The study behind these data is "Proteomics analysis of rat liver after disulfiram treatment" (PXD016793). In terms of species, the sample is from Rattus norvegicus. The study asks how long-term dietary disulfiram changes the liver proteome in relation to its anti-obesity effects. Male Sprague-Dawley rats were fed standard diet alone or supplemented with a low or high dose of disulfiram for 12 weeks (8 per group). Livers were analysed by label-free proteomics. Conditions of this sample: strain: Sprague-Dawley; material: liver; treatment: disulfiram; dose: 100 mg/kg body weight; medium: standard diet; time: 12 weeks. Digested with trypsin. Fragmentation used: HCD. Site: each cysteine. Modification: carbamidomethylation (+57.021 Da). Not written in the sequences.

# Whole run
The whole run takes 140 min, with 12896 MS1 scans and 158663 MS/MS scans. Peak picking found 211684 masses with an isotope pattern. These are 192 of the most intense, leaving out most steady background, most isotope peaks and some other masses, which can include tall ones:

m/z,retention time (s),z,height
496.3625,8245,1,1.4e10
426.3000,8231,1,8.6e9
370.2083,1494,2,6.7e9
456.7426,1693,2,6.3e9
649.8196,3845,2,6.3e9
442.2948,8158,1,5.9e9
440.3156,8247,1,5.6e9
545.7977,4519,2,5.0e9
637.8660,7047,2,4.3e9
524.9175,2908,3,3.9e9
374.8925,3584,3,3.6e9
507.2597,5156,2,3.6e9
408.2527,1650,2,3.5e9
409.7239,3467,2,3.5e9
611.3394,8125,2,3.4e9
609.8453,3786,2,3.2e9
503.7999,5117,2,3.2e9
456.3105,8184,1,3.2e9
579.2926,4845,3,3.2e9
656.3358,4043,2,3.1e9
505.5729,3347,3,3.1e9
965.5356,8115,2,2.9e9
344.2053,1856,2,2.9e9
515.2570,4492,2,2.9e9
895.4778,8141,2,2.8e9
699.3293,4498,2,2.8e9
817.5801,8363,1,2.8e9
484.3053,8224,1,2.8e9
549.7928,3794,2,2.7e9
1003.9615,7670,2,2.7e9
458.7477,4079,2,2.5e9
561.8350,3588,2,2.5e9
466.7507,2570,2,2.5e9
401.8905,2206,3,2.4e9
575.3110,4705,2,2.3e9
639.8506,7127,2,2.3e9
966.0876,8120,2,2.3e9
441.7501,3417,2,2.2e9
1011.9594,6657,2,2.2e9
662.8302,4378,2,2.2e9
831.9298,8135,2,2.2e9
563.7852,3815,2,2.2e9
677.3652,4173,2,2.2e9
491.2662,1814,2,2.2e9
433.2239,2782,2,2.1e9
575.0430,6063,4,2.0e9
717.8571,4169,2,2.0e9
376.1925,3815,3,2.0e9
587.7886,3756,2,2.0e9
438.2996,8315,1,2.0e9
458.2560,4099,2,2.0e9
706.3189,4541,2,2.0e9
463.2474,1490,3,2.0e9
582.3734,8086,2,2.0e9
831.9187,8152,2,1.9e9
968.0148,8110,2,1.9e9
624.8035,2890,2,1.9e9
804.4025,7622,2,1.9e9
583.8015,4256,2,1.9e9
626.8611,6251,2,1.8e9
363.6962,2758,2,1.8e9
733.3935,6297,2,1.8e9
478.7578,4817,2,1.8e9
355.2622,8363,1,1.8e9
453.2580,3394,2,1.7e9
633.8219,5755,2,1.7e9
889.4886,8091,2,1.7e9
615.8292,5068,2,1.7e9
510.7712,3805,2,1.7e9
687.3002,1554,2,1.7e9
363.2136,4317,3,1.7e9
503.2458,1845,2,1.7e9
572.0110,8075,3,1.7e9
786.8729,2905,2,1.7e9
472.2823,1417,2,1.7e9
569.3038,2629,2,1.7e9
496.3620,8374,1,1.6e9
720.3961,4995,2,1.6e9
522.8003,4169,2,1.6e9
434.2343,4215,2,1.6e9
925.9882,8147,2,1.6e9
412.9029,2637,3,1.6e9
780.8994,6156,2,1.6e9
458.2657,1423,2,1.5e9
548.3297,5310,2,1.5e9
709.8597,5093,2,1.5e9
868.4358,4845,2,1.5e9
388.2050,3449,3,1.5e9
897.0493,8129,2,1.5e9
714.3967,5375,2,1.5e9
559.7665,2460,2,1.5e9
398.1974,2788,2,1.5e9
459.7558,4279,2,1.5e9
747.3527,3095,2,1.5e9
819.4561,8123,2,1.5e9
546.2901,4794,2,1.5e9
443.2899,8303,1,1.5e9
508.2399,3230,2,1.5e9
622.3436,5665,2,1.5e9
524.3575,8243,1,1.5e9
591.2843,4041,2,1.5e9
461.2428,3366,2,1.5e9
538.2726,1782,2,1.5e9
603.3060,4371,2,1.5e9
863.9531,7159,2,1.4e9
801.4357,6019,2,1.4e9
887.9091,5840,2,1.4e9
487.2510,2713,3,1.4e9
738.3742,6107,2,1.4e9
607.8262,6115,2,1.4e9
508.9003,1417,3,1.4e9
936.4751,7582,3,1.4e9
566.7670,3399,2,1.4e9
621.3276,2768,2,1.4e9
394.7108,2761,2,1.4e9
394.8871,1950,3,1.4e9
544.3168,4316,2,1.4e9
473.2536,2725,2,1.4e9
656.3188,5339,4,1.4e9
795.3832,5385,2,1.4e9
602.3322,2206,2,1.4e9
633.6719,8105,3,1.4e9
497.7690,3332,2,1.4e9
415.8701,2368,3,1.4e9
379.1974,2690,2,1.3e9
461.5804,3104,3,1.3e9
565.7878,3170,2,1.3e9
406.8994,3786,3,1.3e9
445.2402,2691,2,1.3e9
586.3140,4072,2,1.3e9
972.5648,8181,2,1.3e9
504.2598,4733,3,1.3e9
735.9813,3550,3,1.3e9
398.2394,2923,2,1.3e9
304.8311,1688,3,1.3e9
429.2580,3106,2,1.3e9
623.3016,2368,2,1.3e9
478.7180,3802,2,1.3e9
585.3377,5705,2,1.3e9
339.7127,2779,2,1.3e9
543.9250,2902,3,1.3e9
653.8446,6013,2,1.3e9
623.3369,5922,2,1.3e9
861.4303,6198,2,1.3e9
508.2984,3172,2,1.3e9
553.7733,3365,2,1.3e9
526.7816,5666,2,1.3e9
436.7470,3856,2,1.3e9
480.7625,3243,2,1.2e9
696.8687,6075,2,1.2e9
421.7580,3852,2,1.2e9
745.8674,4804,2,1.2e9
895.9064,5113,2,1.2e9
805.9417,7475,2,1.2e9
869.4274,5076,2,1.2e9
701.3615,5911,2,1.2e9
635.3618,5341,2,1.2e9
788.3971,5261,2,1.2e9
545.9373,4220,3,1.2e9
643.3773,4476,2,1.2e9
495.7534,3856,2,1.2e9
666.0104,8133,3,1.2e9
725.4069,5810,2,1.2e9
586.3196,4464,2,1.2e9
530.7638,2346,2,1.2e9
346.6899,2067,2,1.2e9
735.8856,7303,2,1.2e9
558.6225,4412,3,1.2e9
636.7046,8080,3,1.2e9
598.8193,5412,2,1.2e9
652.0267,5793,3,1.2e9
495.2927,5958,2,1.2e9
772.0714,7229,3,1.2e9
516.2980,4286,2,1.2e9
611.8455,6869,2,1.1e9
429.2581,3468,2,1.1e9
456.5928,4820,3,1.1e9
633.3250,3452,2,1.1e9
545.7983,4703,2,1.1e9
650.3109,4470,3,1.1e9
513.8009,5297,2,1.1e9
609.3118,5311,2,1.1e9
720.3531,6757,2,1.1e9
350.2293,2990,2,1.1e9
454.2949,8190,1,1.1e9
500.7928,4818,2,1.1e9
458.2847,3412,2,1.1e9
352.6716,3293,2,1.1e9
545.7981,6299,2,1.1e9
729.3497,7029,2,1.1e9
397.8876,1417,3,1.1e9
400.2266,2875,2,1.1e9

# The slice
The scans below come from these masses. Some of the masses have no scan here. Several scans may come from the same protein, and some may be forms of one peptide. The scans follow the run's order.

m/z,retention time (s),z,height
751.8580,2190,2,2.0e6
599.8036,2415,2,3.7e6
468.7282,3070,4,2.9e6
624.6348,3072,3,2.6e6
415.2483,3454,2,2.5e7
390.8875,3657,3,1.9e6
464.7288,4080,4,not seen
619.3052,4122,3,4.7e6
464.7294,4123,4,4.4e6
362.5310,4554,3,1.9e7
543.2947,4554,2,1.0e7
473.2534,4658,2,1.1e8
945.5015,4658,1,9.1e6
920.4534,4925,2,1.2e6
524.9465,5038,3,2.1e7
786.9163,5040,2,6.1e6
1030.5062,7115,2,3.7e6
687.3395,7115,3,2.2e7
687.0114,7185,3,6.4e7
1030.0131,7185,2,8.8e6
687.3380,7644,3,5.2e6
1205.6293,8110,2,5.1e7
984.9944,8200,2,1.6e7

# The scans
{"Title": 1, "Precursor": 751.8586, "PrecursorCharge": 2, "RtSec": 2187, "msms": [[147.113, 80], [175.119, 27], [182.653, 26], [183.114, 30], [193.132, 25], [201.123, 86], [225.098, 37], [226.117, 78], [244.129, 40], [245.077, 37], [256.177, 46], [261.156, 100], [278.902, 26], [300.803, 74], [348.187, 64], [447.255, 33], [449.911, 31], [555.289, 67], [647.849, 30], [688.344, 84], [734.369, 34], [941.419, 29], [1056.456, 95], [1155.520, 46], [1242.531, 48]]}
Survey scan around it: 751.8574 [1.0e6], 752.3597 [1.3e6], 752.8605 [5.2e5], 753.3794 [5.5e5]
Leading candidate: RVPSDVGDDDVSNK - confident
Peak labels:
  147.113 y_1
  244.129 y_2-NH3
  256.177 b_2
  261.156 y_2
  348.187 y_3
  447.255 y_4
  555.289 b_5
  941.419 b_9
  1056.456 b_10
  1155.520 b_11

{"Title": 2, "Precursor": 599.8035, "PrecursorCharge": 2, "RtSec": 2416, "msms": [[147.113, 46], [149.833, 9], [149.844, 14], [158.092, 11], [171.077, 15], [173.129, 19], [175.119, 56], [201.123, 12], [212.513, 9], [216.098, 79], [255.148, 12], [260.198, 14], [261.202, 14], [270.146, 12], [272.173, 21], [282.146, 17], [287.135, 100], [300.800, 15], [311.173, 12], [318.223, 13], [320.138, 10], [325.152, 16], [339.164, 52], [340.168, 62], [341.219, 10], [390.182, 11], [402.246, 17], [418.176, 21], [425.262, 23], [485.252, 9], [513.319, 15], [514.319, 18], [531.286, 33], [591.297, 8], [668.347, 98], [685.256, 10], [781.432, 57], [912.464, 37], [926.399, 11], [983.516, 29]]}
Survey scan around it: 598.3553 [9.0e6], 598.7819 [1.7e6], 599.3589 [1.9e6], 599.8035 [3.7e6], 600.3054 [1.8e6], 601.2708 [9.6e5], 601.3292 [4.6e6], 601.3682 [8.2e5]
Leading candidate: TNAMIHEVQR - confident
Peak labels:
  158.092 y_1-NH3
  175.119 y_1
  216.098 b_2
  287.135 b_3
  390.182 b_7-H2O^2
  402.246 y_3
  418.176 b_4
  531.286 y_4
  668.347 y_5
  781.432 y_6
  912.464 y_7
  983.516 y_8

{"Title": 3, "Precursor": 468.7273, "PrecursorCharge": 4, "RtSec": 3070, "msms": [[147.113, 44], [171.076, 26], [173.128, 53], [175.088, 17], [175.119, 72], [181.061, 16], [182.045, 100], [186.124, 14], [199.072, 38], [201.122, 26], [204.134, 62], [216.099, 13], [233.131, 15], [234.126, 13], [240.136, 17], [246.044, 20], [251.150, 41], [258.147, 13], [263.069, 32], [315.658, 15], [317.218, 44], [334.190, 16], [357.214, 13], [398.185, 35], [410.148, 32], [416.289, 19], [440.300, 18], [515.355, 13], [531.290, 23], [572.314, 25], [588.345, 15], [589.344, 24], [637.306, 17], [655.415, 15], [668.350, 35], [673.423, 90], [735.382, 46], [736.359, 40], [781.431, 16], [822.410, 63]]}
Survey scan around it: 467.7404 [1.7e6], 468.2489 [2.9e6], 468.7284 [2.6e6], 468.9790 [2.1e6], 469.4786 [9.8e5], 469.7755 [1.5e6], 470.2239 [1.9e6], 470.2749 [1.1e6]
Against scan 2, this peptide measures about 673.29 Da heavier. Shared peaks include that scan's y_1, y_4, y_5 and y_6.
Leading candidate: IHM[+15.9949]PYTNAM[+15.9949]IHEVQR - probable
Peak labels:
  175.119 y_1
  251.150 b_2
  334.190 b_3-CH4SO
  398.185 b_3
  531.290 y_4
  668.350 y_5
  781.431 y_6

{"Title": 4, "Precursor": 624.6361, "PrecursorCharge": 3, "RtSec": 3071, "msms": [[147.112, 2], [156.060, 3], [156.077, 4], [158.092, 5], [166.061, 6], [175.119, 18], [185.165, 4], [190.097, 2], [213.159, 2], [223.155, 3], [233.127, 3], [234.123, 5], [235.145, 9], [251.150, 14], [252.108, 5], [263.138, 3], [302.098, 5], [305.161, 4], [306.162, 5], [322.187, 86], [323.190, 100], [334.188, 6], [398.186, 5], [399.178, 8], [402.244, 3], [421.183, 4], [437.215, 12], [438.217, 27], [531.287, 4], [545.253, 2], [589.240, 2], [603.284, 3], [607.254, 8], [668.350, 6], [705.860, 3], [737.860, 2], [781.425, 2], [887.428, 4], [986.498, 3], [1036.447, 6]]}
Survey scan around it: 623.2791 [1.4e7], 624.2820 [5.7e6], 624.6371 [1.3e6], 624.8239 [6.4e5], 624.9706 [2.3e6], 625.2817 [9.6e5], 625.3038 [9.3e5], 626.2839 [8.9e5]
Same neutral mass as scan 3, in a different charge state and at about the same time. Recurring here: scan 3's b_2, b_3, y_1, y_4, y_5 and y_6.
Leading candidate: IHM[+15.9949]PYTNAM[+15.9949]IHEVQR - confident
Peak labels:
  158.092 y_1-NH3
  175.119 y_1
  223.155 a_2
  251.150 b_2
  334.188 b_3-CH4SO
  398.186 b_3
  402.244 y_3
  531.287 y_4
  668.350 y_5
  705.860 y_12-CH4SO^2
  737.860 y_12^2
  781.425 y_6

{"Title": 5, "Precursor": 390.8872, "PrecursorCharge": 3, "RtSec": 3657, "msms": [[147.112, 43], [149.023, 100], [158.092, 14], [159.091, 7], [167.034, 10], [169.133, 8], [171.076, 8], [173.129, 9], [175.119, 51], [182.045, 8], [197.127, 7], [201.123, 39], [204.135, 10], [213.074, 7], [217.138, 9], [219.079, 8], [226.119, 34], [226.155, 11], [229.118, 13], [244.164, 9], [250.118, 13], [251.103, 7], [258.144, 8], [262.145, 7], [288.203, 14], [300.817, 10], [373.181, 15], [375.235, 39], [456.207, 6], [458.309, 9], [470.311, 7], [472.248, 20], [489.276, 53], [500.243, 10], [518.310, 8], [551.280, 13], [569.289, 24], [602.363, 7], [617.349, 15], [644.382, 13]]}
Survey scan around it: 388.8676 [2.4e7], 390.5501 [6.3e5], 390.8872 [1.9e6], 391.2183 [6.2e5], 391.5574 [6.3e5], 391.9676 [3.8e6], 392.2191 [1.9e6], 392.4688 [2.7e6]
Leading candidate: PKDIDINSIR - confident
Peak labels:
  158.092 y_1-NH3
  175.119 y_1
  226.155 b_2
  288.203 y_2
  375.235 y_3
  472.248 y_4-NH3
  489.276 y_4
  551.280 b_5-H2O
  569.289 b_5
  602.363 y_5

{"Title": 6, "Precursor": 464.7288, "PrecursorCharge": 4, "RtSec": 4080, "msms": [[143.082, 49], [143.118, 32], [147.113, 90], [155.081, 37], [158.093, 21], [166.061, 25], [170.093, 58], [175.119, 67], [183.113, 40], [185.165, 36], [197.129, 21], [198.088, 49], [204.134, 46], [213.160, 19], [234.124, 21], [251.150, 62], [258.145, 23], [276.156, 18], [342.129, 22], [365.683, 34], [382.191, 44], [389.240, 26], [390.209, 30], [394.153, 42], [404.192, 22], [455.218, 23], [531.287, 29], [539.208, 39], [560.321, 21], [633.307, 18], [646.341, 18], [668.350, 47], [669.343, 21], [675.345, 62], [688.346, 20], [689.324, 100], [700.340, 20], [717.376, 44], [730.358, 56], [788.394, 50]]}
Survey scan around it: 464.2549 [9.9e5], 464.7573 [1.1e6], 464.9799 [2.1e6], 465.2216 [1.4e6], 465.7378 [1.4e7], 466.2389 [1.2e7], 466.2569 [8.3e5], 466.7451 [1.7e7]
Compared with scan 3, this peptide measures about 15.99 Da lighter. The peaks in common include scan 3's b_2, y_1, y_4 and y_5. Shifted by that mass: scan 3's b_3 to 382.191.
Leading candidate: IHMPYTNAM[+15.9949]IHEVQR - probable
Peak labels:
  158.093 y_1-NH3
  175.119 y_1
  251.150 b_2
  382.191 b_3
  531.287 y_4
  668.350 y_5
  689.324 y_11^2

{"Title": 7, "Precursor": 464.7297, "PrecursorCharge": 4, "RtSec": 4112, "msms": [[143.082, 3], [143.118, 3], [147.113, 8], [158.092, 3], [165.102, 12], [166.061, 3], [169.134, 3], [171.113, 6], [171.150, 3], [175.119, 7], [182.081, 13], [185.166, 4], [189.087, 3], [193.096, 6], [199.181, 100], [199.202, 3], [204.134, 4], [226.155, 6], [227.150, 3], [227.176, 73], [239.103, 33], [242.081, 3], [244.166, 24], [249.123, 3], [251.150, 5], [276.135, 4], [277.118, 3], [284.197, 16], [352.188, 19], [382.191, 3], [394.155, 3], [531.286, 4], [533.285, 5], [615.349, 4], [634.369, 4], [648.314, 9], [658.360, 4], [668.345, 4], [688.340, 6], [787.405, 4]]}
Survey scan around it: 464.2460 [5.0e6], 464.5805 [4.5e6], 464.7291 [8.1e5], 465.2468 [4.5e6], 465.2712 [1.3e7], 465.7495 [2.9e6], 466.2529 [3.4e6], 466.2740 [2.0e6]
Same precursor as scan 6. Shared peaks include that scan's b_2, b_3, y_1, y_4 and y_5.
Leading candidate: IHMPYTNAM[+15.9949]IHEVQR - probable
Peak labels:
  158.092 y_1-NH3
  175.119 y_1
  251.150 b_2
  382.191 b_3
  531.286 y_4
  668.345 y_5

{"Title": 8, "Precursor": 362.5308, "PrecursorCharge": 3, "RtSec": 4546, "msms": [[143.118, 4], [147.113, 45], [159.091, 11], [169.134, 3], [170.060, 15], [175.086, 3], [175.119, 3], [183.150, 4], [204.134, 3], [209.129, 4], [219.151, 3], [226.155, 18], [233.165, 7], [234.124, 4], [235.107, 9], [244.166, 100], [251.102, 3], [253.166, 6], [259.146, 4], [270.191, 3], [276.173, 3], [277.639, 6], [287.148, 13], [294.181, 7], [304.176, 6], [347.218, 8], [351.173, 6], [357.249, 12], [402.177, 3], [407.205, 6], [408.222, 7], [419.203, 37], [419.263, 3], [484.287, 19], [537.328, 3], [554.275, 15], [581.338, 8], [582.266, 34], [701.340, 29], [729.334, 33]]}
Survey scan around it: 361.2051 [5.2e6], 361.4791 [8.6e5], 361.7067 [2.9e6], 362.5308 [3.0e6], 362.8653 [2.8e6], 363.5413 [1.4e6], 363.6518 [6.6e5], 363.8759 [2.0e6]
Leading candidate: FRDYFIPK - confident
Peak labels:
  147.113 y_1
  226.155 y_2-H2O
  244.166 y_2
  287.148 b_2-NH3
  304.176 b_2
  357.249 y_3
  402.177 b_3-NH3
  419.203 b_3
  554.275 a_4
  582.266 b_4
  701.340 a_5
  729.334 b_5

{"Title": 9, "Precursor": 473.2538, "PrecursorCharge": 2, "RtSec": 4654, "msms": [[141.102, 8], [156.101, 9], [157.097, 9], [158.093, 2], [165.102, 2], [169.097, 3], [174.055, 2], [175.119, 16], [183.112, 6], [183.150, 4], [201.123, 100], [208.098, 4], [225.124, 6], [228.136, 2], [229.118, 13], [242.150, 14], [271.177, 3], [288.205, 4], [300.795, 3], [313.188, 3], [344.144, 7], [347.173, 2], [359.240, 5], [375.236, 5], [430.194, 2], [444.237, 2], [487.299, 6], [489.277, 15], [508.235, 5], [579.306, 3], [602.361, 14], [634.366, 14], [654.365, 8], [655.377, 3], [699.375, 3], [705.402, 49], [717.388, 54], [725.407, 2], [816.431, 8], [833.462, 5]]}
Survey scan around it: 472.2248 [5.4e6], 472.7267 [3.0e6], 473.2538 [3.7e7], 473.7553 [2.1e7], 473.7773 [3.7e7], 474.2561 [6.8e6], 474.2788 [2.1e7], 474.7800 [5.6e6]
Compared with scan 5, the neutral mass is about 225.15 Da lighter. Shared peaks include scan 5's y_1, y_2, y_3, y_4 and y_5. Shifted by that mass: that scan's b_5 to 344.144 (b_3 here).
Leading candidate: DIDINSIR - probable; DLDLNSLR - unlikely
The I/L forms fit the peaks equally well.
Peak labels, assuming the first:
  158.093 y_1-NH3
  175.119 y_1
  201.123 a_2
  228.136 int(IN)
  229.118 b_2
  271.177 y_2-NH3
  288.205 y_2
  344.144 b_3
  375.236 y_3
  430.194 int(DINS)
  489.277 y_4
  602.361 y_5
  699.375 y_6-H2O
  717.388 y_6
Probably co-isolated: LQAFQALR [z=2] - b_2 242.150, b_3 313.188, y_3 359.240, y_4 487.299, y_5 634.366, y_6 705.402, y_7 833.462

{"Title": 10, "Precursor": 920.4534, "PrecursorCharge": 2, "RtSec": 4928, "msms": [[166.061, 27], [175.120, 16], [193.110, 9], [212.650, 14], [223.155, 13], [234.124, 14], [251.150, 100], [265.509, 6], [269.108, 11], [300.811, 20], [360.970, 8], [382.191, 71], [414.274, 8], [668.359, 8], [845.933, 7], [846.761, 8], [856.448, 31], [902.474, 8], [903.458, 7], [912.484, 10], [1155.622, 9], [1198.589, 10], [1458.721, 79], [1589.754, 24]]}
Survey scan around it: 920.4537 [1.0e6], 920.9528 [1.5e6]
Against scan 6, this peptide measures about 15.99 Da lighter. Recurring here: scan 6's b_2, b_3, y_1 and y_5.
Leading candidate: IHMPYTNAMIHEVQR - probable
Peak labels:
  175.120 y_1
  223.155 a_2
  251.150 b_2
  269.108 int(HM)
  382.191 b_3
  668.359 y_5
  912.484 y_7
  1198.589 y_10
  1458.721 y_12
  1589.754 y_13

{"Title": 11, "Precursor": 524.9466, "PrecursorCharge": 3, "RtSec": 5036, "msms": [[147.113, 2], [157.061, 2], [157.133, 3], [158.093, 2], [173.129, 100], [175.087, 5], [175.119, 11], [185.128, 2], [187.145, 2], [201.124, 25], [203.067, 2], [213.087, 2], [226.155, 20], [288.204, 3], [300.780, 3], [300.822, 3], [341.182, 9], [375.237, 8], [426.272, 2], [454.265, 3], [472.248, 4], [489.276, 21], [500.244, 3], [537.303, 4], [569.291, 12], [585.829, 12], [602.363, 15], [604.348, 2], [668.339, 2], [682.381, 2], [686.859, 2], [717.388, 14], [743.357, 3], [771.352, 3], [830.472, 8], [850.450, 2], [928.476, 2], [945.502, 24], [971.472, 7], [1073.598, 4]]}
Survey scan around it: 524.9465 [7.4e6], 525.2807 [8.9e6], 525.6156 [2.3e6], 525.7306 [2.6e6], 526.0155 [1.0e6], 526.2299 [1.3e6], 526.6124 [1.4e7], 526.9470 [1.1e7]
Compared with scan 5, the neutral mass is about 402.18 Da heavier. Recurring here: that scan's y_1, y_2, y_3, y_4 and y_5. Shifted by that mass: scan 5's b_5 to 971.472 (b_9 here).
Leading candidate: SLSDPKDIDINSIR - confident
Peak labels:
  158.093 y_1-NH3
  173.129 a_2
  175.119 y_1
  201.124 b_2
  203.067 int(SD)
  213.087 int(DP)
  226.155 int(PK)
  288.204 y_2
  341.182 int(DPK)
  375.237 y_3
  454.265 int(PKDI)
  472.248 y_4-NH3
  489.276 y_4
  537.303 y_9^2
  569.291 int(PKDID)
  585.829 y_10^2
  602.363 y_5
  682.381 int(PKDIDI)
  686.859 y_12^2
  717.388 y_6
  743.357 b_7
  830.472 y_7
  928.476 y_8-NH3
  945.502 y_8
  971.472 b_9
  1073.598 y_9

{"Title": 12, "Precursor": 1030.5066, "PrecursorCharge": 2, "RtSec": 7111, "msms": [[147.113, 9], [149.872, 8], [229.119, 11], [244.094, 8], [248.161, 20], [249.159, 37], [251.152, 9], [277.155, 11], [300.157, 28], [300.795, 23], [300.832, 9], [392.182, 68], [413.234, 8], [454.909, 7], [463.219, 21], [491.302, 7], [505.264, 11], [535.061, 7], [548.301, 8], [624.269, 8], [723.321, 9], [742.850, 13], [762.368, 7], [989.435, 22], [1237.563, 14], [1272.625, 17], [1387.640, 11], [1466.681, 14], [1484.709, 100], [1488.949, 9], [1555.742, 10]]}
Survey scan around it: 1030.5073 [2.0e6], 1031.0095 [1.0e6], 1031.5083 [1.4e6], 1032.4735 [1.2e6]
Leading candidate: YIDLAPN[+0.9840]GLLHEVTCDTK - confident
Peak labels:
  147.113 y_1
  229.119 int(ID)
  248.161 y_2
  249.159 a_2
  251.152 int(LH)
  277.155 b_2
  300.157 int(DLA)
  392.182 b_3
  505.264 b_4
  624.269 y_5
  742.850 y_13^2
  989.435 y_8
  1272.625 y_11
  1387.640 y_12
  1466.681 y_13-H2O
  1484.709 y_13
  1555.742 y_14

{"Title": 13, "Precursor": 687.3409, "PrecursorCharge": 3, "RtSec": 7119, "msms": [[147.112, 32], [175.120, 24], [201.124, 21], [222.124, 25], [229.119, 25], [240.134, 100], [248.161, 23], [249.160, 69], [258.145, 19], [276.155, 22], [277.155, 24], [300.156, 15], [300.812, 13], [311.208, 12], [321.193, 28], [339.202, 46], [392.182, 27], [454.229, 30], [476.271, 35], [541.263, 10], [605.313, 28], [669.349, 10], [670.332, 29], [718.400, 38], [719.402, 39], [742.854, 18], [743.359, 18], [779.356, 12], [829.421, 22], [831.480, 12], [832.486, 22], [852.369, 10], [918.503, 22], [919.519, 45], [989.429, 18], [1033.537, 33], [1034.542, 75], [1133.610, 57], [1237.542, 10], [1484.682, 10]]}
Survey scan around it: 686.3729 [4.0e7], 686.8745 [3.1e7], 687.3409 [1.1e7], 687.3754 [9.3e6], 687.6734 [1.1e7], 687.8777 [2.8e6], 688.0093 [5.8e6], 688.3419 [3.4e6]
Same neutral mass as scan 12, in a different charge state and at about the same time. Recurring here: scan 12's b_2, b_3, y_1, y_2, y_8, y_13 and y_13^2.
Leading candidate: YIDLAPN[+0.9840]GLLHEVTCDTK - probable
Peak labels:
  147.112 y_1
  248.161 y_2
  249.160 a_2
  277.155 b_2
  300.156 int(DLA)
  392.182 b_3
  669.349 b_12^2
  742.854 y_13^2
  743.359 y_13^2 iso1
  852.369 y_7
  989.429 y_8
  1484.682 y_13

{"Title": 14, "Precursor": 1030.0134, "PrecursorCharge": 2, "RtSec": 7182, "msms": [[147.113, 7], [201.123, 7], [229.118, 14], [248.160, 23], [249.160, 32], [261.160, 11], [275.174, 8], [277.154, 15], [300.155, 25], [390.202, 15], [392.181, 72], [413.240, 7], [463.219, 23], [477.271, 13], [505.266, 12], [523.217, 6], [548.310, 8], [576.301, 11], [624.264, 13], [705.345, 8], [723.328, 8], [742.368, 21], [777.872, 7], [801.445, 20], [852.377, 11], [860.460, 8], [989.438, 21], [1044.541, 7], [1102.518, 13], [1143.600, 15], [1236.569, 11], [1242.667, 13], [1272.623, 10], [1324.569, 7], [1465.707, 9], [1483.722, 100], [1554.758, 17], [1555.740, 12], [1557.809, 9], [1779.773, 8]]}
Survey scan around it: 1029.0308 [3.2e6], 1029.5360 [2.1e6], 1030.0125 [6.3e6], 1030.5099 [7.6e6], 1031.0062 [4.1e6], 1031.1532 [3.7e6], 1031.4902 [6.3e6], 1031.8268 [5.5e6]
Relative to scan 12, the neutral mass is about 0.99 Da lighter. Shared peaks include scan 12's b_2, b_3, b_4, y_1, y_2, y_5, y_8 and y_11. Shifted by that mass, divided by the ion's charge: scan 12's y_13 to 1483.722, y_13^2 to 742.368, y_14 to 1554.758.
Leading candidate: YIDLAPNGLLHEVTCDTK - confident
Peak labels:
  147.113 y_1
  201.123 int(VT)
  229.118 int(ID)
  248.160 y_2
  249.160 a_2
  277.154 b_2
  300.155 int(DLA)
  392.181 b_3
  413.240 int(IDLA)
  477.271 a_4
  505.266 b_4
  523.217 y_4
  548.310 a_5
  576.301 b_5
  624.264 y_5
  723.328 y_6
  742.368 y_13^2
  777.872 y_14^2
  852.377 y_7
  989.438 y_8
  1102.518 y_9
  1272.623 y_11
  1465.707 y_13-H2O
  1483.722 y_13
  1554.758 y_14
Probably co-isolated: LFEISDIVVQDPSKDVGAK [z=2] - b_2 261.160, y_3 275.174, b_3 390.202, b_6 705.345, y_8 801.445, y_11 1143.600, y_12 1242.667, y_15 1557.809

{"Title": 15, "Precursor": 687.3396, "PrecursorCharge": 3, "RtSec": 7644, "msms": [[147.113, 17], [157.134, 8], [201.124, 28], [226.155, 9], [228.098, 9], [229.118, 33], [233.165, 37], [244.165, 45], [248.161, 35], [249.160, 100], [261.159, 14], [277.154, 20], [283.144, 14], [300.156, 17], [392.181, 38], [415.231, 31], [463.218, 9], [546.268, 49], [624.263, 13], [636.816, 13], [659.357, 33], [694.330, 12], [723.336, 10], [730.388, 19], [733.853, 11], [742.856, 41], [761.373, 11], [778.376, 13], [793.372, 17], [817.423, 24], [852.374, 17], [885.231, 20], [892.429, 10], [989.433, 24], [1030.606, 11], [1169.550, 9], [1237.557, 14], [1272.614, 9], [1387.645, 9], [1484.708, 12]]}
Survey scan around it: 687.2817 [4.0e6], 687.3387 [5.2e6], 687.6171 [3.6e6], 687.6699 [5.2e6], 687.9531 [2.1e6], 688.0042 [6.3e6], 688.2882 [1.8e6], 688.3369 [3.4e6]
Same neutral mass as scan 12, at another charge, but 9 min later. Shared peaks include scan 12's y_1, y_2, y_5, y_8, y_11, y_12, y_13 and y_13^2.
Leading candidate: YIDLAPN[+0.9840]GLLHEVTCDTK - confident
Peak labels:
  147.113 y_1
  201.124 int(VT)
  229.118 int(ID)
  248.161 y_2
  249.160 a_2
  277.154 b_2
  300.156 int(DLA)
  392.181 b_3
  624.263 y_5
  636.816 y_11^2
  694.330 y_12^2
  723.336 y_6
  733.853 y_13-H2O^2
  742.856 y_13^2
  778.376 y_14^2
  852.374 y_7
  892.429 y_16^2
  989.433 y_8
  1272.614 y_11
  1387.645 y_12
  1484.708 y_13

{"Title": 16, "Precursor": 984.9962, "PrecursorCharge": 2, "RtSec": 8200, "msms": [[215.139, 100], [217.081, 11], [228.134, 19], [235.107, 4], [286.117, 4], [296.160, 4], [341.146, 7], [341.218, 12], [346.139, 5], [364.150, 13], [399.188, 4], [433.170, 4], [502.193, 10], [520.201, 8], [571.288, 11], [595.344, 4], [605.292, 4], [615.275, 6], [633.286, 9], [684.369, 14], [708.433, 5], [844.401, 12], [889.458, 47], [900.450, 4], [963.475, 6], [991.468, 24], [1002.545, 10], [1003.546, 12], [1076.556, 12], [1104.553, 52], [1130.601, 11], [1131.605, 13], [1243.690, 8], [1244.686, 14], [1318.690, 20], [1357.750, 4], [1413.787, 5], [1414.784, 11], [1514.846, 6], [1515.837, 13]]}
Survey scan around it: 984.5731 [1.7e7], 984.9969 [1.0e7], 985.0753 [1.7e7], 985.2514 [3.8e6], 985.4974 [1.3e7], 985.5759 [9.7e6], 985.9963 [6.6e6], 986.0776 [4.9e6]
Leading candidate: SEFSSIPPTFQLCFIPV - probable
Peak labels:
  215.139 y_2
  217.081 b_2
  296.160 int(PPT)
  346.139 b_3-H2O
  364.150 b_3
  433.170 b_4-H2O
  520.201 b_5-H2O
  571.288 int(PPTFQ)
  633.286 b_6-H2O
  684.369 int(PPTFQL)
  1318.690 y_11
  1413.787 y_12-H2O
Probably co-isolated: LNLLTGLLQLPPELMFR [z=2] - b_2 228.134, b_3 341.218, y_7 889.458, y_8 1002.545, y_9 1130.601, y_10 1243.690, y_13 1514.846

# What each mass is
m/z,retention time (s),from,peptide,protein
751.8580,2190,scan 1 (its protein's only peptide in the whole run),RVPSDVGDDDVSNK,Sdc4 (rests on one peptide)
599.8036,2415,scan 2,TNAMIHEVQR,Cyp2c12
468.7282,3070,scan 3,IHM[+15.9949]PYTNAM[+15.9949]IHEVQR,Cyp2c12
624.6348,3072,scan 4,IHM[+15.9949]PYTNAM[+15.9949]IHEVQR,Cyp2c12
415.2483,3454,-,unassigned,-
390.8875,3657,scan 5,PKDIDINSIR,Cyp2c12
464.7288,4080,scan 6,IHMPYTNAM[+15.9949]IHEVQR,Cyp2c12
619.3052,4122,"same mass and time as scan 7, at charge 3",IHMPYTNAM[+15.9949]IHEVQR,Cyp2c12
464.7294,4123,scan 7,IHMPYTNAM[+15.9949]IHEVQR,Cyp2c12
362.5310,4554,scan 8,FRDYFIPK,Cyp2c12
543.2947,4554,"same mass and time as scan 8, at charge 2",FRDYFIPK,Cyp2c12
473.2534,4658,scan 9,DIDINSIR,Cyp2c12
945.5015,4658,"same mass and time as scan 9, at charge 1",DIDINSIR,Cyp2c12
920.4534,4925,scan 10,IHMPYTNAMIHEVQR,Cyp2c12
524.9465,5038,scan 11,SLSDPKDIDINSIR,Cyp2c12
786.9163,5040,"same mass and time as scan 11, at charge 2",SLSDPKDIDINSIR,Cyp2c12
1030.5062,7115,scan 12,YIDLAPN[+0.9840]GLLHEVTCDTK,Cyp2c12
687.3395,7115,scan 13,YIDLAPN[+0.9840]GLLHEVTCDTK,Cyp2c12
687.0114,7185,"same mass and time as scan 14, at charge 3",YIDLAPNGLLHEVTCDTK,Cyp2c12
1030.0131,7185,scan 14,YIDLAPNGLLHEVTCDTK,Cyp2c12
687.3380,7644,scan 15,YIDLAPN[+0.9840]GLLHEVTCDTK,Cyp2c12
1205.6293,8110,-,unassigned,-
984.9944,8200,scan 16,SEFSSIPPTFQLCFIPV,Cyp2c12

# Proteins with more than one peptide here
- Scans 2, 3, 4, 5, 6, 7, 8, 9, 10, 11, 12, 13, 14, 15 and 16: 8 peptides of Cytochrome P450 2C12, female-specific (Cyp2c12, P11510). These scans cover residues 343-383 and 460-490 of its 490 residues.